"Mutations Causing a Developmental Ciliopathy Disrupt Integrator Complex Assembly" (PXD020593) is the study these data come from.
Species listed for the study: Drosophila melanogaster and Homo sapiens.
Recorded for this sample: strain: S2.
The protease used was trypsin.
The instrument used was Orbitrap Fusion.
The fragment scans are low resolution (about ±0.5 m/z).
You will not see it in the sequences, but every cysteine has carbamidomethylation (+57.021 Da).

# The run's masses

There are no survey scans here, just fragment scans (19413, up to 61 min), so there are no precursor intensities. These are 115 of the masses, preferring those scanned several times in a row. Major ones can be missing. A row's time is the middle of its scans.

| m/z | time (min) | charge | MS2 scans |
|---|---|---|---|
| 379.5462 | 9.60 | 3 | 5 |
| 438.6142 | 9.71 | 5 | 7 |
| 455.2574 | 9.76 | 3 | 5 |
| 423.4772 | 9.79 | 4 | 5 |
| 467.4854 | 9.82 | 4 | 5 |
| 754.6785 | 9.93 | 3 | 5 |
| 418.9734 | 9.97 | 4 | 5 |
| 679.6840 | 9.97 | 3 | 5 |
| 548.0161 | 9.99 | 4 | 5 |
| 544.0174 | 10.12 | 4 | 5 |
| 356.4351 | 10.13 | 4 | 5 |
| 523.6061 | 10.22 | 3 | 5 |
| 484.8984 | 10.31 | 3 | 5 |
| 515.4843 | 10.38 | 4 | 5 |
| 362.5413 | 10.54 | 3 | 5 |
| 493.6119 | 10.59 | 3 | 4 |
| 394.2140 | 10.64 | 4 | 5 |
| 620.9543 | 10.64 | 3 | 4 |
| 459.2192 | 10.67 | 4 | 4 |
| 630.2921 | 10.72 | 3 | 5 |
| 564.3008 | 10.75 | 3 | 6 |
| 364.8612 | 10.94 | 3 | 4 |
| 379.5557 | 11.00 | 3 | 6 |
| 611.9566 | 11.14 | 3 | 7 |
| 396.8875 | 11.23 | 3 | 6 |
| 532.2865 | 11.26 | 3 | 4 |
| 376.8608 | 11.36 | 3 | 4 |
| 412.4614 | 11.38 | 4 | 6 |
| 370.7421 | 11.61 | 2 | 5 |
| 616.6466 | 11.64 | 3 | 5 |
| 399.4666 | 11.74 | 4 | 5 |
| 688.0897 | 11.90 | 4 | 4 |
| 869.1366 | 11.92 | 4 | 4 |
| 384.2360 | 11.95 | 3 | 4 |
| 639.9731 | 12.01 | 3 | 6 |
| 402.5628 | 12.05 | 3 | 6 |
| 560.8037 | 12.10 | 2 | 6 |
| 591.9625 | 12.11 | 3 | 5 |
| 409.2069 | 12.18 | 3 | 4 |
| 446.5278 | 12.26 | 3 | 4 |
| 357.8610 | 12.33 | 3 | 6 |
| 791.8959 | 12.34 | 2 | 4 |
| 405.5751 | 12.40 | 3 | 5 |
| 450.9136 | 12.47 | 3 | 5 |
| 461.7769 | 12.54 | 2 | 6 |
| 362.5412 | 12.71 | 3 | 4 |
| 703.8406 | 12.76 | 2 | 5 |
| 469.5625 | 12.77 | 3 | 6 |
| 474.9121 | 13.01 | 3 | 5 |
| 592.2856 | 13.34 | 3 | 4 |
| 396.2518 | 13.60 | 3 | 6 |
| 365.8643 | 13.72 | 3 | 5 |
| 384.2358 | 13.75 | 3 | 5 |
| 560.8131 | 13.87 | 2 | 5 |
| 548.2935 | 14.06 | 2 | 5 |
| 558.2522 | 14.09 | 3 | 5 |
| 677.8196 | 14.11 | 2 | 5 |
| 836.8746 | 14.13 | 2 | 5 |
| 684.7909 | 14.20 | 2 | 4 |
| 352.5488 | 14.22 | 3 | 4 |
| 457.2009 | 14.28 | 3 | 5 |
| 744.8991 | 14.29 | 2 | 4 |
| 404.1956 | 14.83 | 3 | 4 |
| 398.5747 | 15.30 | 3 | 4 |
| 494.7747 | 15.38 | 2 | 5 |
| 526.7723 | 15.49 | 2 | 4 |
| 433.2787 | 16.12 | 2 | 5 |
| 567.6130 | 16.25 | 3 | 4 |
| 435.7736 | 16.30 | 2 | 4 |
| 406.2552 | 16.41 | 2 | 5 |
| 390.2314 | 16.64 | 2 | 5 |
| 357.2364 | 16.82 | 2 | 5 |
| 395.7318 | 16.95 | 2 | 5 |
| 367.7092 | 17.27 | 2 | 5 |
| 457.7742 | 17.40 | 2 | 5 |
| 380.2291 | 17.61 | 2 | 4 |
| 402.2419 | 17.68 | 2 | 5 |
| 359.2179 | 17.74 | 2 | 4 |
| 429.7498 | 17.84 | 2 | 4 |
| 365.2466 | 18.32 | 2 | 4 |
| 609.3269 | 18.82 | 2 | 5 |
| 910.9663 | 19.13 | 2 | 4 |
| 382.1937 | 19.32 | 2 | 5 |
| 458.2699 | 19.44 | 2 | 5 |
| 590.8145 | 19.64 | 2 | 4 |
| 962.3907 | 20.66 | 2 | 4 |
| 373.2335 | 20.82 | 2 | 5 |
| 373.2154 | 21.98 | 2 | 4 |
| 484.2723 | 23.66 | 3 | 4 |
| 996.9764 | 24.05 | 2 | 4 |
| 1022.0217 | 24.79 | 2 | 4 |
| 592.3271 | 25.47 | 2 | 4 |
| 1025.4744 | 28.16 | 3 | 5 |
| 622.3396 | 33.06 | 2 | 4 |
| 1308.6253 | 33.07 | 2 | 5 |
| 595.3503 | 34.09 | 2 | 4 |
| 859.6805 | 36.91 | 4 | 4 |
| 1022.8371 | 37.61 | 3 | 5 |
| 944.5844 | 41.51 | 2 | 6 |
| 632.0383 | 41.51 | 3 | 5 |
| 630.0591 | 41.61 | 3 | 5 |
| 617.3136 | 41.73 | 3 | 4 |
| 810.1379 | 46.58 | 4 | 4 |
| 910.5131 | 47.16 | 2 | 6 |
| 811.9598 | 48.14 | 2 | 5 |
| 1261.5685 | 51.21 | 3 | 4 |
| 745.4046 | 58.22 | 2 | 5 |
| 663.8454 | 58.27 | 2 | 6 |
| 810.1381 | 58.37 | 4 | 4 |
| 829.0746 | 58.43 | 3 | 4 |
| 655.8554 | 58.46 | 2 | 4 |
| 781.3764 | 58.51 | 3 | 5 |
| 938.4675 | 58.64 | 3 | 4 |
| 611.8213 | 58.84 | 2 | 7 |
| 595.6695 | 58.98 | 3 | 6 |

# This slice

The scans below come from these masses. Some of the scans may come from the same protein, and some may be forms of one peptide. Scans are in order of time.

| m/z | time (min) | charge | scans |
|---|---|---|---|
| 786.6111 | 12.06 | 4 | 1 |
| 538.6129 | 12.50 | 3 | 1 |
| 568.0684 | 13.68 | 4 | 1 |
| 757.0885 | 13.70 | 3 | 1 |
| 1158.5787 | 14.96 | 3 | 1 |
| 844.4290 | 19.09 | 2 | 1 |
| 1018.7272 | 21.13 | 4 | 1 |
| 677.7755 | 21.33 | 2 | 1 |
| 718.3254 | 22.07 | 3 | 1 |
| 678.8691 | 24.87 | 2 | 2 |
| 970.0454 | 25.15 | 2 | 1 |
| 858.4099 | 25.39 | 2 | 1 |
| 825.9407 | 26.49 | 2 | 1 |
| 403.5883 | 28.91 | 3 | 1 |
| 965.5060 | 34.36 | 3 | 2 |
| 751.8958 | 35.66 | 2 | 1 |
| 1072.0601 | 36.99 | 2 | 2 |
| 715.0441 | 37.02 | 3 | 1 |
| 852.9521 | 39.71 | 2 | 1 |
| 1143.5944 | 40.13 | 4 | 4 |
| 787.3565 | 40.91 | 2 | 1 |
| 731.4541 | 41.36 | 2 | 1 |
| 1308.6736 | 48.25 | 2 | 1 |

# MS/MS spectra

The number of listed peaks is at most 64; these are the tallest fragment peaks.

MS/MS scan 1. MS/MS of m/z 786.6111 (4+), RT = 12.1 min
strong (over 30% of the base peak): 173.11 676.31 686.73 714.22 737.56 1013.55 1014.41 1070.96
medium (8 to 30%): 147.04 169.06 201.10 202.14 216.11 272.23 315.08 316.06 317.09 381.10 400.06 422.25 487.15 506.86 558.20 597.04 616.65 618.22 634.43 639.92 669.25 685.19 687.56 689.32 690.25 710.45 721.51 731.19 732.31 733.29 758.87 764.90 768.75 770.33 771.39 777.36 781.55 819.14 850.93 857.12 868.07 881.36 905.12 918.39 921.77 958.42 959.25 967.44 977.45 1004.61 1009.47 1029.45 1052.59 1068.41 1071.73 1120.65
Explained peaks: 147.04 = y1 +K | 315.08 = y3 +PA | 487.15 = y5 +GD | 881.36 = y8 +EQH | 921.77 = y18(2+) | 1013.55 = y20(2+) +PS | 676.31 = y20(3+) | 1070.96 = y21(2+) +D | 714.22 = y21(3+) | 1120.65 = y22(2+) +V | 958.42 = y28(3+) | 272.23 = b3 +TVA | 689.32 = b7 | 905.12 = b18(2+) | 173.11 = a2
Leading candidate: TVAESSNSQVDPSNASPHNAPATEQHGDPAK (confidence 99%)
Protein: Chromodomain-helicase-DNA-binding protein 1 (Chd1, Q6NP59)

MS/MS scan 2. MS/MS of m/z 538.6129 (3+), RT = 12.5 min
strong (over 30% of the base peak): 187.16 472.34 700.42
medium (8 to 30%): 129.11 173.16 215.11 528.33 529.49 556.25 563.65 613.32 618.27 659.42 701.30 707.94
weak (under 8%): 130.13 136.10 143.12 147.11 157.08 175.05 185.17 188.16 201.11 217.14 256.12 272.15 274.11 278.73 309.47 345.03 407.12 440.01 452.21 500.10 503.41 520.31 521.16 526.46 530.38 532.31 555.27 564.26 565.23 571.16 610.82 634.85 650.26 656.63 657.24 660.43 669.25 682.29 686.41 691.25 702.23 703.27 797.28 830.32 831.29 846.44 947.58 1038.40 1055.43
Explained peaks: 175.05 = y1 +R | 272.15 = y2 +P | 556.25 = y4 +QR | 1055.43 = y9 | 528.33 = y9(2+) | 563.65 = y10(2+) +A | 613.32 = y11(2+) +V | 700.42 = y13(2+) +SS | 215.11 = b2 +TI | 472.34 = b10(2+) | 157.08 = y1-H2O | 187.16 = a2 | 274.11 = a3
Leading candidate: TISSVAPSAEDQRPR (confidence 99%)
Protein: Protein split ends (spen, Q8SX83)

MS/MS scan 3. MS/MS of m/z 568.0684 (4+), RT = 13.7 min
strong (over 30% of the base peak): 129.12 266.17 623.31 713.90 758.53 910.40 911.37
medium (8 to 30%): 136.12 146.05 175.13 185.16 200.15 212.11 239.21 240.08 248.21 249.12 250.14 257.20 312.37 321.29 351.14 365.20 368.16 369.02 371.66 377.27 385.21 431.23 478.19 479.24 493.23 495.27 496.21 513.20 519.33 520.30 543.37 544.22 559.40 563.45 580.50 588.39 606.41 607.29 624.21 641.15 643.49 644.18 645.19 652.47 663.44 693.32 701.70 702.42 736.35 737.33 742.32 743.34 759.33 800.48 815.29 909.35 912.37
Explained peaks: 175.13 = y1 +R | 431.23 = y3 +QQ | 544.22 = y4 +L | 645.19 = y5 +T | 742.32 = y6 +P | 910.40 = y8 +PA | 588.39 = y10(2+) +HK | 652.47 = y11(2+) +Q | 758.53 = y13(2+) +LV | 129.12 = b2(2+) +QQ | 385.21 = b3 +Q | 513.20 = b4 +Q | 641.15 = b5 +Q | 736.35 = b6-H2O | 257.20 = b2 or b4(2+) | 743.34 = y6 iso1 | 911.37 = y8 iso1
Leading candidate: QQQQQILVQHKPAPTLQQR (confidence 99%)
Protein: Negative elongation factor A (Nelf-A, Q86NP2)

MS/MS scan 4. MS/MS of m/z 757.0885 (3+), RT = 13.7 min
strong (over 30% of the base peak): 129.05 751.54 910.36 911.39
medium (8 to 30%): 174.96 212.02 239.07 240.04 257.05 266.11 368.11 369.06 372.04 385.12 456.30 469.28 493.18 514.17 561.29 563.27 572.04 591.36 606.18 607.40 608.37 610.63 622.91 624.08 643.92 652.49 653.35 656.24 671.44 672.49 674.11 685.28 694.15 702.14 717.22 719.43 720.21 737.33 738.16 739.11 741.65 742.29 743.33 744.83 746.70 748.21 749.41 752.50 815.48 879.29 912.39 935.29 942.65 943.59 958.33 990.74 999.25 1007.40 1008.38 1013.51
The same neutral mass as scan 3, in a different charge state and at about the same time. Recurring here: scan 3's b2(2+), b3, y1, y6, y8 and y11(2+).
Explained peaks: 174.96 = y1 +R | 742.29 = y6 | 910.36 = y8 +PA | 652.49 = y11(2+) +QHK | 702.14 = y12(2+) +V | 879.29 = y15(2+) +QIL | 1007.40 = y17(2+) +QQ | 257.05 = b2 +QQ | 129.05 = b2(2+) | 385.12 = b3 +Q | 239.07 = b2-H2O | 737.33 = b6-NH3
Leading candidate: QQQQQILVQHKPAPTLQQR (confidence 99%)
Protein: Negative elongation factor A (Nelf-A, Q86NP2)

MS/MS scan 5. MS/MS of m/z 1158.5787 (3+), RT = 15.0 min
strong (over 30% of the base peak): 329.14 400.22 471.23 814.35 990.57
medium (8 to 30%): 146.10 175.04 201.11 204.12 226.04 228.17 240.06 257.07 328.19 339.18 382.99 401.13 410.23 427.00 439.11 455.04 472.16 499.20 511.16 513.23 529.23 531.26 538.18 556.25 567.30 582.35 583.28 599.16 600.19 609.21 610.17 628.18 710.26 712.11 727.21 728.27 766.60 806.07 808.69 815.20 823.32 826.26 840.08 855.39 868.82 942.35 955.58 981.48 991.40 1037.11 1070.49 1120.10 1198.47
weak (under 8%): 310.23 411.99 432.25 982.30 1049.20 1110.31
Explained peaks: 175.04 = y1 +R | 400.22 = y3 +PQ | 471.23 = y4 +A | 599.16 = y5 +Q | 727.21 = y6 +Q | 814.35 = y7 +S | 942.35 = y8 +Q | 1070.49 = y9 +Q | 1198.47 = y10 +Q | 990.57 = y17(2+) | 201.11 = b2 +TV | 329.14 = b3 +Q | 556.25 = b5 +VQ | 710.26 = y6-NH3 | 410.23 = b4-H2O | 401.13 = y3 iso1 | 472.16 = y4 iso1 | 600.19 = y5 iso1 | 728.27 = y6 iso1 | 815.20 = y7 iso1
Leading candidate: TVQVQVQAQQQQQPQQQQATQQQSQQAPQR (confidence 99%)
Protein: Negative elongation factor A (Nelf-A, Q86NP2)

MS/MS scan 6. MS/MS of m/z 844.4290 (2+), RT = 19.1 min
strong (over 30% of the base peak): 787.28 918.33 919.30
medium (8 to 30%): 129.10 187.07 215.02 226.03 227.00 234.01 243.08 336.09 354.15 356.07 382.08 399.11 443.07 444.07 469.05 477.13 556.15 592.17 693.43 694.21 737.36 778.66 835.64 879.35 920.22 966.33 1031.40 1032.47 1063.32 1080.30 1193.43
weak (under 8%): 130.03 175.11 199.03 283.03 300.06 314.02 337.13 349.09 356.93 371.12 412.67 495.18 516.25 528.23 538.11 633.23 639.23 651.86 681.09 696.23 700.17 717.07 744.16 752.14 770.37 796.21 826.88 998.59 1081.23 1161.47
Explained peaks: 175.11 = y1 +R | 633.23 = y7 | 918.33 = y10 +PST | 1031.40 = y11 +L | 516.25 = y11(2+) | 737.36 = y15(2+) | 215.02 = b2 +TI | 399.11 = b4 +SP | 770.37 = b7 +EEL | 300.06 = y3-NH3 | 639.23 = b6-H2O | 752.14 = b7-H2O | 187.07 = a2 | 835.64 = prec-H2O(2+) | 919.30 = y10 iso1 | 1032.47 = y11 iso1
Leading candidate: TISPEELPSTSSAAAAR (confidence 99%)
Protein: E3 ubiquitin-protein ligase (F6M9W0)

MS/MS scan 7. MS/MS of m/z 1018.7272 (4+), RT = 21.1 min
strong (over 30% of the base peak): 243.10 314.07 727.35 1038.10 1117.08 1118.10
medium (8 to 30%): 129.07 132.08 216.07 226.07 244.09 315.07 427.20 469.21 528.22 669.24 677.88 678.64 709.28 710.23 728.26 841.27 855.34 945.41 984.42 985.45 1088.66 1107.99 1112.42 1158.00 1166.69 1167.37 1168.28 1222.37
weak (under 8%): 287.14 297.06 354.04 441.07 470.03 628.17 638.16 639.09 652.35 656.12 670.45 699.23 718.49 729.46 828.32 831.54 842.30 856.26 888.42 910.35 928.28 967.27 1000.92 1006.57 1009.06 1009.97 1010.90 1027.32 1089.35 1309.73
Explained peaks: 244.09 = y2 +PK | 469.21 = y4 +PK | 841.27 = y8 | 831.54 = y14(2+) | 945.41 = y16(2+) +DI | 1038.10 = y18(2+) +GQ | 1088.66 = y19(2+) +T | 1117.08 = y20(2+) +G | 1166.69 = y21(2+) +V | 1309.73 = y24(2+) +ASQ | 243.10 = b2 +NQ | 314.07 = b3 +A | 427.20 = b4 +L | 528.22 = b5 +T | 855.34 = b8 +QAQ | 984.42 = b9 +E | 1112.42 = b10 +Q | 677.88 = b12(2+) +NQ | 129.07 = y1-H2O | 1107.99 = y20-H2O(2+) | 297.06 = b3-NH3 | 226.07 = b2-NH3 or y2-H2O | 709.28 = b7-H2O or y6-H2O | 710.23 = b7-NH3 or y6-NH3 | 727.35 = y6 or b7 | 1158.00 = y21-NH3(2+) or y21-H2O(2+) | 470.03 = y4 iso1 | 842.30 = y8 iso1 | 856.26 = b8 iso1
Leading candidate: NQALTQAQEQNQVASQVGTGQDIYEFHEDGGEEPKPK as its M+1 isotope (confidence 50%); or NQALTQAQEQN[Deamidated]QVASQVGTGQDIYEFHEDGGEEPKPK (confidence 20%); or NQALTQAQEQNQVASQ[Deamidated]VGTGQDIYEFHEDGGEEPKPK (confidence 10%); or anything else (confidence 20%)
Protein: Protein split ends (spen, Q8SX83), if the peptide is right

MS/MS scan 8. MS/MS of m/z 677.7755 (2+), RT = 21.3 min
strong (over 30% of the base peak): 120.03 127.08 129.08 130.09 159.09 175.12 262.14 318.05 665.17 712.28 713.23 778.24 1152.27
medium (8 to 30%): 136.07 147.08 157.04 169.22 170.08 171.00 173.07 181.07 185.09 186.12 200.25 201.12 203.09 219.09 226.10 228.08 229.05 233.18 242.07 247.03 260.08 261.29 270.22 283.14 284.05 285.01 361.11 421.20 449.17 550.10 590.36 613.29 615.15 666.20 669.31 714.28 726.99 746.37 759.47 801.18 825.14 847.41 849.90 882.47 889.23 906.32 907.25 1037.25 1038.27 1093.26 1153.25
Explained peaks: 421.20 = y3 +MDR | 550.10 = y4 +E | 665.17 = y5 +D | 778.24 = y6 +L | 906.32 = y7 +Q | 1152.27 = y9 +DM | 203.09 = b2 +AM | 318.05 = b3 +D | 449.17 = b4 +M | 157.04 = y1-H2O | 185.09 = b2-H2O | 175.12 = y1 or a2 | 1037.25 = y8 or a9 | 666.20 = y5 iso1 | 907.25 = y7 iso1 | 1153.25 = y9 iso1
Leading candidate: AMDMQLDEMDR (confidence 99%)
Protein: Protein split ends (spen, Q8SX83)

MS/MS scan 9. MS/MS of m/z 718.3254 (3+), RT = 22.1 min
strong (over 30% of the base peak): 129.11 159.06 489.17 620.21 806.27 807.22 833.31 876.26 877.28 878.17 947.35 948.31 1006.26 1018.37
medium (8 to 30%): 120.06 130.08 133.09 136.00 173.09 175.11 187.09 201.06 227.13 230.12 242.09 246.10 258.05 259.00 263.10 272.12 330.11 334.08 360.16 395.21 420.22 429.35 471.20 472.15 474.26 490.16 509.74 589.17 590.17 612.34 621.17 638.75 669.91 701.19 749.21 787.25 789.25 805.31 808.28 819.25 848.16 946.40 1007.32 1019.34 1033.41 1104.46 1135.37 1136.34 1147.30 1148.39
Explained peaks: 175.11 = y1 +R | 246.10 = y2 +A | 360.16 = y3 +N | 489.17 = y4 +E | 620.21 = y5 +M | 806.27 = y6 +W | 877.28 = y7 +A | 1006.26 = y8 +E | 1135.37 = y9 +E | 589.17 = b5 | 805.31 = b7 +ES | 876.26 = b8 +A | 947.35 = b9 +A | 474.26 = b9(2+) | 1018.37 = b10 +A | 509.74 = b10(2+) | 1147.30 = b11 +E | 638.75 = b12(2+) +E | 833.31 = b15(2+) +AWM | 472.15 = y4-NH3 | 789.25 = y6-NH3 | 701.19 = b6-NH3 | 787.25 = b7-H2O | 120.06 = imm(F) | 159.06 = imm(W) | 490.16 = y4 iso1 | 621.17 = y5 iso1 | 807.22 = y6 iso1 | 878.17 = y7 iso1 | 948.31 = b9 iso1 | 1007.32 = y8 iso1 | 1019.34 = b10 iso1 | 1136.34 = y9 iso1 | 1148.39 = b11 iso1
Leading candidate: KPESFESAAAEEAWMENAR (confidence 99%)
Protein: JIL-1 anchoring and stabilizing protein, isoform A (Jasper, Q9VAA9)

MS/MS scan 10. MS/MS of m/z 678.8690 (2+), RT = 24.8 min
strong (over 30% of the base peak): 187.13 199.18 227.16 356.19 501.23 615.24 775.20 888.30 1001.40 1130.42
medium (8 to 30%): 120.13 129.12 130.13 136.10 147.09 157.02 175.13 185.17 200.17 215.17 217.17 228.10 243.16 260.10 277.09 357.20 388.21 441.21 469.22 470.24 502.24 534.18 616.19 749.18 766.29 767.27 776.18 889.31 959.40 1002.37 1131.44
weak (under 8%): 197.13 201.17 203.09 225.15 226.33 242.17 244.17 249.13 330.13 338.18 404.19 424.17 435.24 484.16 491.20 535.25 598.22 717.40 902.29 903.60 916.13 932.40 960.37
Explained peaks: 175.13 = y1 +R | 404.19 = y3 +TQ | 501.23 = y4 +P | 615.24 = y5 +N | 775.20 = y6 +C | 388.21 = y6(2+) | 888.30 = y7 +L | 1001.40 = y8 +I | 1130.42 = y9 +E | 227.16 = b2 +LL | 356.19 = b3 +E | 469.22 = b4 +I | 157.02 = y1-H2O | 484.16 = y4-NH3 | 598.22 = y5-NH3 | 338.18 = b3-H2O | 199.18 = a2 | 441.21 = a4 | 357.20 = b3 iso1 | 470.24 = b4 iso1 | 502.24 = y4 iso1 | 616.19 = y5 iso1 | 776.18 = y6 iso1 | 889.31 = y7 iso1 | 1002.37 = y8 iso1 | 1131.44 = y9 iso1
Leading candidate: LLEILCNPTQR (confidence 99%)
Protein: Mediator of RNA polymerase II transcription subunit 15 (MED15, Q9Y149)

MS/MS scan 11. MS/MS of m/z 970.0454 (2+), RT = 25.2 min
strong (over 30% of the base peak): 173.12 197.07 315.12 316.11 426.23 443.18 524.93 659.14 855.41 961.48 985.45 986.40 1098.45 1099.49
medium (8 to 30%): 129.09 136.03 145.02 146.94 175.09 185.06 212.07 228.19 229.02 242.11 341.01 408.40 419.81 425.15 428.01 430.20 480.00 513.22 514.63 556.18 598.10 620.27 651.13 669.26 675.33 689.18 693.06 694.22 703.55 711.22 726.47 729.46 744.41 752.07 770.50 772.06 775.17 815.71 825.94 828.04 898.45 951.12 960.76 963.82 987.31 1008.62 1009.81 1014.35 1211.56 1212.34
Explained peaks: 146.94 = y1 +K | 315.12 = y3 +PA | 443.18 = y4 +Q | 556.18 = y5 +I | 669.26 = y6 +I | 770.50 = y7 +T | 898.45 = y8 +Q | 985.45 = y9 +S | 1098.45 = y10 +I | 1211.56 = y11 +I | 173.12 = b2 +TA | 129.09 = y1-H2O | 425.15 = y4-H2O | 711.22 = b8-NH3 | 145.02 = a2 | 960.76 = prec-H2O(2+) | 986.40 = y9 iso1
Leading candidate: TATNSGPVIISQTIIQPAK (confidence 99%)
Protein: Negative elongation factor A (Nelf-A, Q86NP2)

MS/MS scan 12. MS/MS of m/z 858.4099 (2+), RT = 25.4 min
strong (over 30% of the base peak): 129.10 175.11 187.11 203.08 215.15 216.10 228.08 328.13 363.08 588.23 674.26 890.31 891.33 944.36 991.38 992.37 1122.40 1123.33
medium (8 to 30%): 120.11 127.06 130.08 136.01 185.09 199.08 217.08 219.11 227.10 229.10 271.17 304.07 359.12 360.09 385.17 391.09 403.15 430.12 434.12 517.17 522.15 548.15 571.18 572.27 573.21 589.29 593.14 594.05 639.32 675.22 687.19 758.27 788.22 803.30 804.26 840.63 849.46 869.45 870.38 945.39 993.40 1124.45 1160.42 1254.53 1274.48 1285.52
Explained peaks: 304.07 = y2 +ER | 403.15 = y3 +V | 573.21 = y5 +GL | 674.26 = y6 +T | 803.30 = y7 +E | 890.31 = y8 +S | 991.38 = y9 +T | 1122.40 = y10 +M | 1285.52 = y11 +Y | 203.08 = b2 +AM | 430.12 = b4 +LN | 593.14 = b5 +Y | 385.17 = y3-H2O | 175.11 = y1 or a2 | 136.01 = imm(Y) | 675.22 = y6 iso1 | 804.26 = y7 iso1 | 891.33 = y8 iso1 | 992.37 = y9 iso1 | 1123.33 = y10 iso1
Leading candidate: AMLNYMTSETGLVER as its M+1 isotope (confidence 99%)
Protein: E3 ubiquitin-protein ligase (F6M9W0)

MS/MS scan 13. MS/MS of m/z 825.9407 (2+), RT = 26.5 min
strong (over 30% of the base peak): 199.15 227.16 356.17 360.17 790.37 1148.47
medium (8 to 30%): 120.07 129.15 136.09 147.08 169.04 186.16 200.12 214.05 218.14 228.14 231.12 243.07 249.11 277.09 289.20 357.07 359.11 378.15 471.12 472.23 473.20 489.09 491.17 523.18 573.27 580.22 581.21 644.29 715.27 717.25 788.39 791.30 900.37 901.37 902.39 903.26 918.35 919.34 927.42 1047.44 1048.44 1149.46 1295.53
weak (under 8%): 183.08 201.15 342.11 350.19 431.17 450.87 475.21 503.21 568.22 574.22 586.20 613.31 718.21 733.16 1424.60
Explained peaks: 147.08 = y1 +K | 218.14 = y2 +A | 289.20 = y3 +A | 360.17 = y4 +A | 523.18 = y5 +Y | 580.22 = y6 +G | 790.37 = y8 +PL | 918.35 = y9 +Q | 1047.44 = y10 +E | 1148.47 = y11 +T | 1295.53 = y12 +F | 1424.60 = y13 +E | 227.16 = b2 +LI | 356.17 = b3 +E | 503.21 = b4 +F | 342.11 = y4-H2O | 901.37 = y9-NH3 | 586.20 = b5-H2O | 715.27 = b6-H2O | 199.15 = a2 | 475.21 = a4 | 120.07 = imm(F) | 136.09 = imm(Y) | 357.07 = b3 iso1 | 581.21 = y6 iso1 | 791.30 = y8 iso1 | 902.39 = y9-NH3 iso1 | 919.34 = y9 iso1 | 1048.44 = y10 iso1 | 1149.46 = y11 iso1
Leading candidate: LIEFTEQPLGYAAAK (confidence 99%)
Protein: Negative elongation factor A (Nelf-A, Q86NP2)

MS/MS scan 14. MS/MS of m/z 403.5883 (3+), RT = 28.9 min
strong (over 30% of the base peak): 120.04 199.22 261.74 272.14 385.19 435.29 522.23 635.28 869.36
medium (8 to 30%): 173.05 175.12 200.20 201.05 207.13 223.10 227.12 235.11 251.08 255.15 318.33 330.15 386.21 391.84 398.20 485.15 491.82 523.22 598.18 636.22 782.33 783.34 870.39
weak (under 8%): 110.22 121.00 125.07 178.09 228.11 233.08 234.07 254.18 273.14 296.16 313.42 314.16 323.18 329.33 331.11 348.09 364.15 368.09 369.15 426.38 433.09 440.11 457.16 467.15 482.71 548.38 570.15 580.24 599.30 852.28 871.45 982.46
Explained peaks: 175.12 = y1 +R | 272.14 = y2 +P | 385.19 = y3 +I | 522.23 = y4 +H | 635.28 = y5 +L | 318.33 = y5(2+) | 782.33 = y6 +F | 391.84 = y6(2+) | 869.36 = y7 +S | 435.29 = y7(2+) | 982.46 = y8 +L | 491.82 = y8(2+) | 548.38 = y9(2+) +L | 227.12 = b2 +LL | 254.18 = y2-H2O | 255.15 = y2-NH3 | 482.71 = y8-H2O(2+) | 199.22 = a2 | 261.74 = y6(3+) or y4(2+) | 120.04 = imm(F) | 386.21 = y3 iso1 | 523.22 = y4 iso1 | 636.22 = y5 iso1 | 783.34 = y6 iso1 | 870.39 = y7 iso1
Leading candidate: LLLSFLHIPR (confidence 99%)
Protein: Negative elongation factor A (Nelf-A, Q86NP2)

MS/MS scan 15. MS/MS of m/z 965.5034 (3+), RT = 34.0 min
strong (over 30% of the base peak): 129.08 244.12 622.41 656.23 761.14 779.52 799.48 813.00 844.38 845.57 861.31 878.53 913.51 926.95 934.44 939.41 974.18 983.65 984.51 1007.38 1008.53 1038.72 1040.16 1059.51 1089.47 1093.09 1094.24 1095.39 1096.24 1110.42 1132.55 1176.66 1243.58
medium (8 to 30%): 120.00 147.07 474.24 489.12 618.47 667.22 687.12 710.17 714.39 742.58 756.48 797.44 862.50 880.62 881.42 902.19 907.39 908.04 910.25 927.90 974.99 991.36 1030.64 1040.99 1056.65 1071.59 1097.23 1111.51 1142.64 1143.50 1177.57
Explained peaks: none made
Leading candidate: no confident match

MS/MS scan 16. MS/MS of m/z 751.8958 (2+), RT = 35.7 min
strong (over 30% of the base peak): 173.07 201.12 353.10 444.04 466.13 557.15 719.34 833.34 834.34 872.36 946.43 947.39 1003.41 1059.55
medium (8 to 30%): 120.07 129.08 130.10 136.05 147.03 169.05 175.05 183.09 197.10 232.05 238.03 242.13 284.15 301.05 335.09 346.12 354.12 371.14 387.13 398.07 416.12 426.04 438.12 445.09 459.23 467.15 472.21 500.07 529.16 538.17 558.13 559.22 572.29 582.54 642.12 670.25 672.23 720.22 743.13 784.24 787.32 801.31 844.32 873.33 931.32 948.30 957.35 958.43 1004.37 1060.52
Explained peaks: 175.05 = y1 +R | 371.14 = y3 +PV | 472.21 = y4 +T | 559.22 = y5 +S | 672.23 = y6 +L | 801.31 = y7 +E | 872.36 = y8 +A | 1003.41 = y9 +M | 201.12 = b2 +SL | 387.13 = b4 +AD | 500.07 = b5 +L | 353.10 = y3-H2O | 183.09 = b2-H2O | 173.07 = a2 | 873.33 = y8 iso1 | 1004.37 = y9 iso1
Leading candidate: SLADLMAELSTPVR (confidence 99%)
Protein: Autophagy protein 5 (Atg5, Q9W3R7)

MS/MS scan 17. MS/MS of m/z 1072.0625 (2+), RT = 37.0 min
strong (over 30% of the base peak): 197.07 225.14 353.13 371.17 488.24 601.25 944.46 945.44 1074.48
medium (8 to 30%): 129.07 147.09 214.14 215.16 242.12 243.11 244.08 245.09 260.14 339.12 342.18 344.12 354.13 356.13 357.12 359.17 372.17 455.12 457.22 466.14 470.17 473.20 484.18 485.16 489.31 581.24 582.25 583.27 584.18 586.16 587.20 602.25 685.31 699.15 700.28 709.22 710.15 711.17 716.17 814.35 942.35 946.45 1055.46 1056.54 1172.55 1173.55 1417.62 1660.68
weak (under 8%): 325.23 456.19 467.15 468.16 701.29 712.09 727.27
Explained peaks: 147.09 = y1 +K | 260.14 = y2 +L | 359.17 = y3 +V | 488.24 = y4 +E | 601.25 = y5 +I | 700.28 = y6 +V | 944.46 = y8 +PF | 1172.55 = y10 +VE | 371.17 = b3 +ELQ | 484.18 = b4 +I | 727.27 = b6 +NE | 129.07 = y1-H2O | 242.12 = y2-H2O | 342.18 = y3-NH3 | 470.17 = y4-H2O | 583.27 = y5-H2O | 1055.46 = y9-H2O | 225.14 = b2-H2O | 353.13 = b3-H2O | 466.14 = b4-H2O | 581.24 = b5-NH3 | 709.22 = b6-H2O | 215.16 = a2 | 814.35 = a7 | 372.17 = b3 iso1 | 489.31 = y4 iso1 | 602.25 = y5 iso1 | 701.29 = y6 iso1 | 945.44 = y8 iso1 | 1173.55 = y10 iso1
Leading candidate: ELQINEDEVEPFVIEVLK (confidence 99%)
Protein: Eukaryotic translation initiation factor 3 subunit M (eIF3m, Q7JVI3)

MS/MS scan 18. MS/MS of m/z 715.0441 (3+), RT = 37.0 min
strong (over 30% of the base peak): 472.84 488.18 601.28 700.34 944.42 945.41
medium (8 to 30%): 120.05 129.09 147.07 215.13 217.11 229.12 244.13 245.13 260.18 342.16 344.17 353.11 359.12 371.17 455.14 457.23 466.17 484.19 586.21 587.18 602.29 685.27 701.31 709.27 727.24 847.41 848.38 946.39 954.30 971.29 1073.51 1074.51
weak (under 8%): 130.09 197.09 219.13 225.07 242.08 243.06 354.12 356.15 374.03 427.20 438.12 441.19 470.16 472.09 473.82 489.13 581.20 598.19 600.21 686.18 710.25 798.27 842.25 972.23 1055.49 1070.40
Same neutral mass as scan 17, at another charge and at about the same time. Recurring here: scan 17's b6, y1, y2, y3, y4, y5, y6 and y8.
Explained peaks: 147.07 = y1 +K | 260.18 = y2 +L | 359.12 = y3 +V | 488.18 = y4 +E | 601.28 = y5 +I | 700.34 = y6 +V | 847.41 = y7 +F | 944.42 = y8 +P | 472.84 = y8(2+) | 1073.51 = y9 +E | 371.17 = b3 +ELQ | 484.19 = b4 +I | 598.19 = b5 +N | 727.24 = b6 +E | 842.25 = b7 +D | 971.29 = b8 +E | 1070.40 = b9 +V | 600.21 = b10(2+) +E | 129.09 = y1-H2O | 242.08 = y2-H2O | 342.16 = y3-NH3 | 470.16 = y4-H2O | 1055.49 = y9-H2O | 225.07 = b2-H2O | 353.11 = b3-H2O | 466.17 = b4-H2O | 581.20 = b5-NH3 | 954.30 = b8-NH3 | 215.13 = a2 | 120.05 = imm(F) | 489.13 = y4 iso1 | 602.29 = y5 iso1 | 701.31 = y6 iso1 | 848.38 = y7 iso1 | 945.41 = y8 iso1 | 972.23 = b8 iso1 | 1074.51 = y9 iso1
Leading candidate: ELQINEDEVEPFVIEVLK (confidence 99%)
Protein: Eukaryotic translation initiation factor 3 subunit M (eIF3m, Q7JVI3)

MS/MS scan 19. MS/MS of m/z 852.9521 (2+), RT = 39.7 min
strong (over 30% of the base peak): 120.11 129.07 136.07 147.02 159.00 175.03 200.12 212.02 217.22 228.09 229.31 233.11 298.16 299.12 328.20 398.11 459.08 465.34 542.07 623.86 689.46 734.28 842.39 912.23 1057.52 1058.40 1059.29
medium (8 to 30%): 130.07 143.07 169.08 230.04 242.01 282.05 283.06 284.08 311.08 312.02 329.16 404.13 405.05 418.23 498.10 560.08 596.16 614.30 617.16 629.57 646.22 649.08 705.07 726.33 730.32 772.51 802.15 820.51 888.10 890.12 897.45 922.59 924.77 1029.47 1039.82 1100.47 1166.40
Explained peaks: 147.02 = y1 +K | 404.13 = y3 +WA | 228.09 = b2 +NL | 299.12 = b3 +A | 398.11 = b4 +V | 129.07 = y1-H2O | 282.05 = b3-NH3 | 200.12 = a2 | 120.11 = imm(F) | 159.00 = imm(W)
Leading candidate: NLAVSALDEFLQWAK (confidence 40%); or anything else (confidence 60%)
Protein: SMG6 protein (Smg6, Q86BS8), if the peptide is right

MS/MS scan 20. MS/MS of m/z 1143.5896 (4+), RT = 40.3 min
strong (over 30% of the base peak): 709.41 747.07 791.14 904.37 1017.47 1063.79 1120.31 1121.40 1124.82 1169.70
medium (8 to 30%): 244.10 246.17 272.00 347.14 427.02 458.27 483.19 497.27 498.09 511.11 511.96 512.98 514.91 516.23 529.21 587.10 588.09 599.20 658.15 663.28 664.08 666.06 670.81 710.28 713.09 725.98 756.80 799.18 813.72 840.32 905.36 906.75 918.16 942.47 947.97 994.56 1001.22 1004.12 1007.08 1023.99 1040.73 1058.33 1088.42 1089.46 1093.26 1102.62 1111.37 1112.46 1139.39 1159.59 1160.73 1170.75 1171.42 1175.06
Explained peaks: none made
Leading candidate: none found

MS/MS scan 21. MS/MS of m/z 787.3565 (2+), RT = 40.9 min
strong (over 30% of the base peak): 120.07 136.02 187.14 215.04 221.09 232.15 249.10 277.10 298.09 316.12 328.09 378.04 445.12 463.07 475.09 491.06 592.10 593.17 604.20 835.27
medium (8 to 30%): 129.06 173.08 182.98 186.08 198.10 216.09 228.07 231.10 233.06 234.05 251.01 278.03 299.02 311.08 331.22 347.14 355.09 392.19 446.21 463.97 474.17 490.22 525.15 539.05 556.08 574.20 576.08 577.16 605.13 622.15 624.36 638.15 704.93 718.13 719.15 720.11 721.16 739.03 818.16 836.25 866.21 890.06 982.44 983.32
Explained peaks: none made
Leading candidate: none found

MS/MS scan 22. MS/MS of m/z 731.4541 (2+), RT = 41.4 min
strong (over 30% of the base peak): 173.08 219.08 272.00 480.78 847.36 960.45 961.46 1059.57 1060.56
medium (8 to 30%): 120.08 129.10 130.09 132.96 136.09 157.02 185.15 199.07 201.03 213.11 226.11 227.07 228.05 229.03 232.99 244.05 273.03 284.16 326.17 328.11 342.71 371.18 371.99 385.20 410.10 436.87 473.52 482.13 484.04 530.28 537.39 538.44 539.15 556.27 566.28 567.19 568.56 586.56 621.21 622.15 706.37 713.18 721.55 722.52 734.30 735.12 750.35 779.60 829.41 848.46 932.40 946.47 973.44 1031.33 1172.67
Explained peaks: 219.08 = y2 +TV | 484.04 = b5 | 621.21 = b6 +H | 734.30 = b7 +L | 847.36 = b8 +L | 960.45 = b9 +I | 1059.57 = b10 +V | 1172.67 = b11 +I | 201.03 = y2-H2O | 829.41 = b8-H2O | 272.00 = a3 | 706.37 = a7 | 385.20 = a4 or y4-H2O | 480.78 = b9(2+) or y9-H2O(2+) | 722.52 = prec-H2O(2+) | 622.15 = b6 iso1 | 735.12 = b7 iso1 | 848.46 = b8 iso1 | 961.46 = b9 iso1 | 1060.56 = b10 iso1
Leading candidate: VAELAHLLIVIATV (confidence 98%)
Protein: Protein split ends (spen, Q8SX83)

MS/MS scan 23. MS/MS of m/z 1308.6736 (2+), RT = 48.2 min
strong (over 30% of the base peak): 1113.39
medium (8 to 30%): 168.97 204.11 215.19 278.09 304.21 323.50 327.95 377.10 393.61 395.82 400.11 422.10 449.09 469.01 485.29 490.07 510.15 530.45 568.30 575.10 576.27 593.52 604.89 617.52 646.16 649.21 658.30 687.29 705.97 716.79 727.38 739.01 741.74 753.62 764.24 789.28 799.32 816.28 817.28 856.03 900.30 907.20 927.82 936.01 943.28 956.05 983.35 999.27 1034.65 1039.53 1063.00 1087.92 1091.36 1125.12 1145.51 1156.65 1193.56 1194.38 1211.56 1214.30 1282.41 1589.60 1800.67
Explained peaks: 530.45 = y4 | 658.30 = y5 +K | 943.28 = b10
Leading candidate: ALGPGIYSSPGSYDPRAVAVKEEPR (confidence 50%); or anything else (confidence 50%)
Protein: CCAAT/enhancer-binding protein epsilon (CEBPE, Q15744, Homo sapiens), if the peptide is right

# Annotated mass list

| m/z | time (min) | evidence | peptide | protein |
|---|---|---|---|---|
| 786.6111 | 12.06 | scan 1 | TVAESSNSQVDPSNASPHNAPATEQHGDPAK | Chd1 |
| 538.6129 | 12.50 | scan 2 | TISSVAPSAEDQRPR | spen |
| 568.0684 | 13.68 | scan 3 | QQQQQILVQHKPAPTLQQR | Nelf-A |
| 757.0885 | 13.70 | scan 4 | QQQQQILVQHKPAPTLQQR | Nelf-A |
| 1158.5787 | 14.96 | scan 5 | TVQVQVQAQQQQQPQQQQATQQQSQQAPQR | Nelf-A |
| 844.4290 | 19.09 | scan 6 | TISPEELPSTSSAAAAR | E3 ubiquitin-protein ligase (F6M9W0) |
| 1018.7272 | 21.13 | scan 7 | NQALTQAQEQNQVASQVGTGQDIYEFHEDGGEEPKPK as its M+1 isotope (only a guess) | spen, if the peptide is right |
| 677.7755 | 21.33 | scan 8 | AMDMQLDEMDR | spen |
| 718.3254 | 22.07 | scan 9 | KPESFESAAAEEAWMENAR | Jasper |
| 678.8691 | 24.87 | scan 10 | LLEILCNPTQR | MED15 |
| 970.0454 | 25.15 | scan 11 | TATNSGPVIISQTIIQPAK | Nelf-A |
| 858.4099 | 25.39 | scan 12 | AMLNYMTSETGLVER as its M+1 isotope | E3 ubiquitin-protein ligase (F6M9W0) |
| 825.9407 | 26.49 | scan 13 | LIEFTEQPLGYAAAK | Nelf-A |
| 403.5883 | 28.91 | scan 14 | LLLSFLHIPR | Nelf-A |
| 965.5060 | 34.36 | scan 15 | unassigned | - |
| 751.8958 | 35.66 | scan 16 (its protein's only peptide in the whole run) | SLADLMAELSTPVR | Atg5 (rests on one peptide) |
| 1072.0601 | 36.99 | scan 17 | ELQINEDEVEPFVIEVLK | eIF3m |
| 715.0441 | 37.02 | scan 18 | ELQINEDEVEPFVIEVLK | eIF3m |
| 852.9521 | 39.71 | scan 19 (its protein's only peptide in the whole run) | NLAVSALDEFLQWAK (only a guess) | Smg6, if the peptide is right (rests on one peptide) |
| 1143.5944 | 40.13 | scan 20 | unassigned | - |
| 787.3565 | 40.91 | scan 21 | unassigned | - |
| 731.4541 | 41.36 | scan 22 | VAELAHLLIVIATV | spen |
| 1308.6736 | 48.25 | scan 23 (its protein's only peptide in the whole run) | ALGPGIYSSPGSYDPRAVAVKEEPR (only a guess) | CEBPE, if the peptide is right (rests on one peptide) |

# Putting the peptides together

- Scans 2, 8 and 22: 3 peptides of Protein split ends (spen, Q8SX83). These scans cover residues 4439-4453, 5341-5351 and 5547-5560 of its 5560 residues. Scan 7 may belong here too.
- Scans 3, 4, 5, 11, 13 and 14: 5 peptides of Negative elongation factor A (Nelf-A, Q86NP2). These scans cover residues 56-65, 258-272, 657-675, 1080-1098 and 1121-1150 of its 1251 residues.
- Scans 6 and 12: 2 peptides of E3 ubiquitin-protein ligase (F6M9W0). These scans cover residues 230-246 and 2151-2165 of its 3140 residues.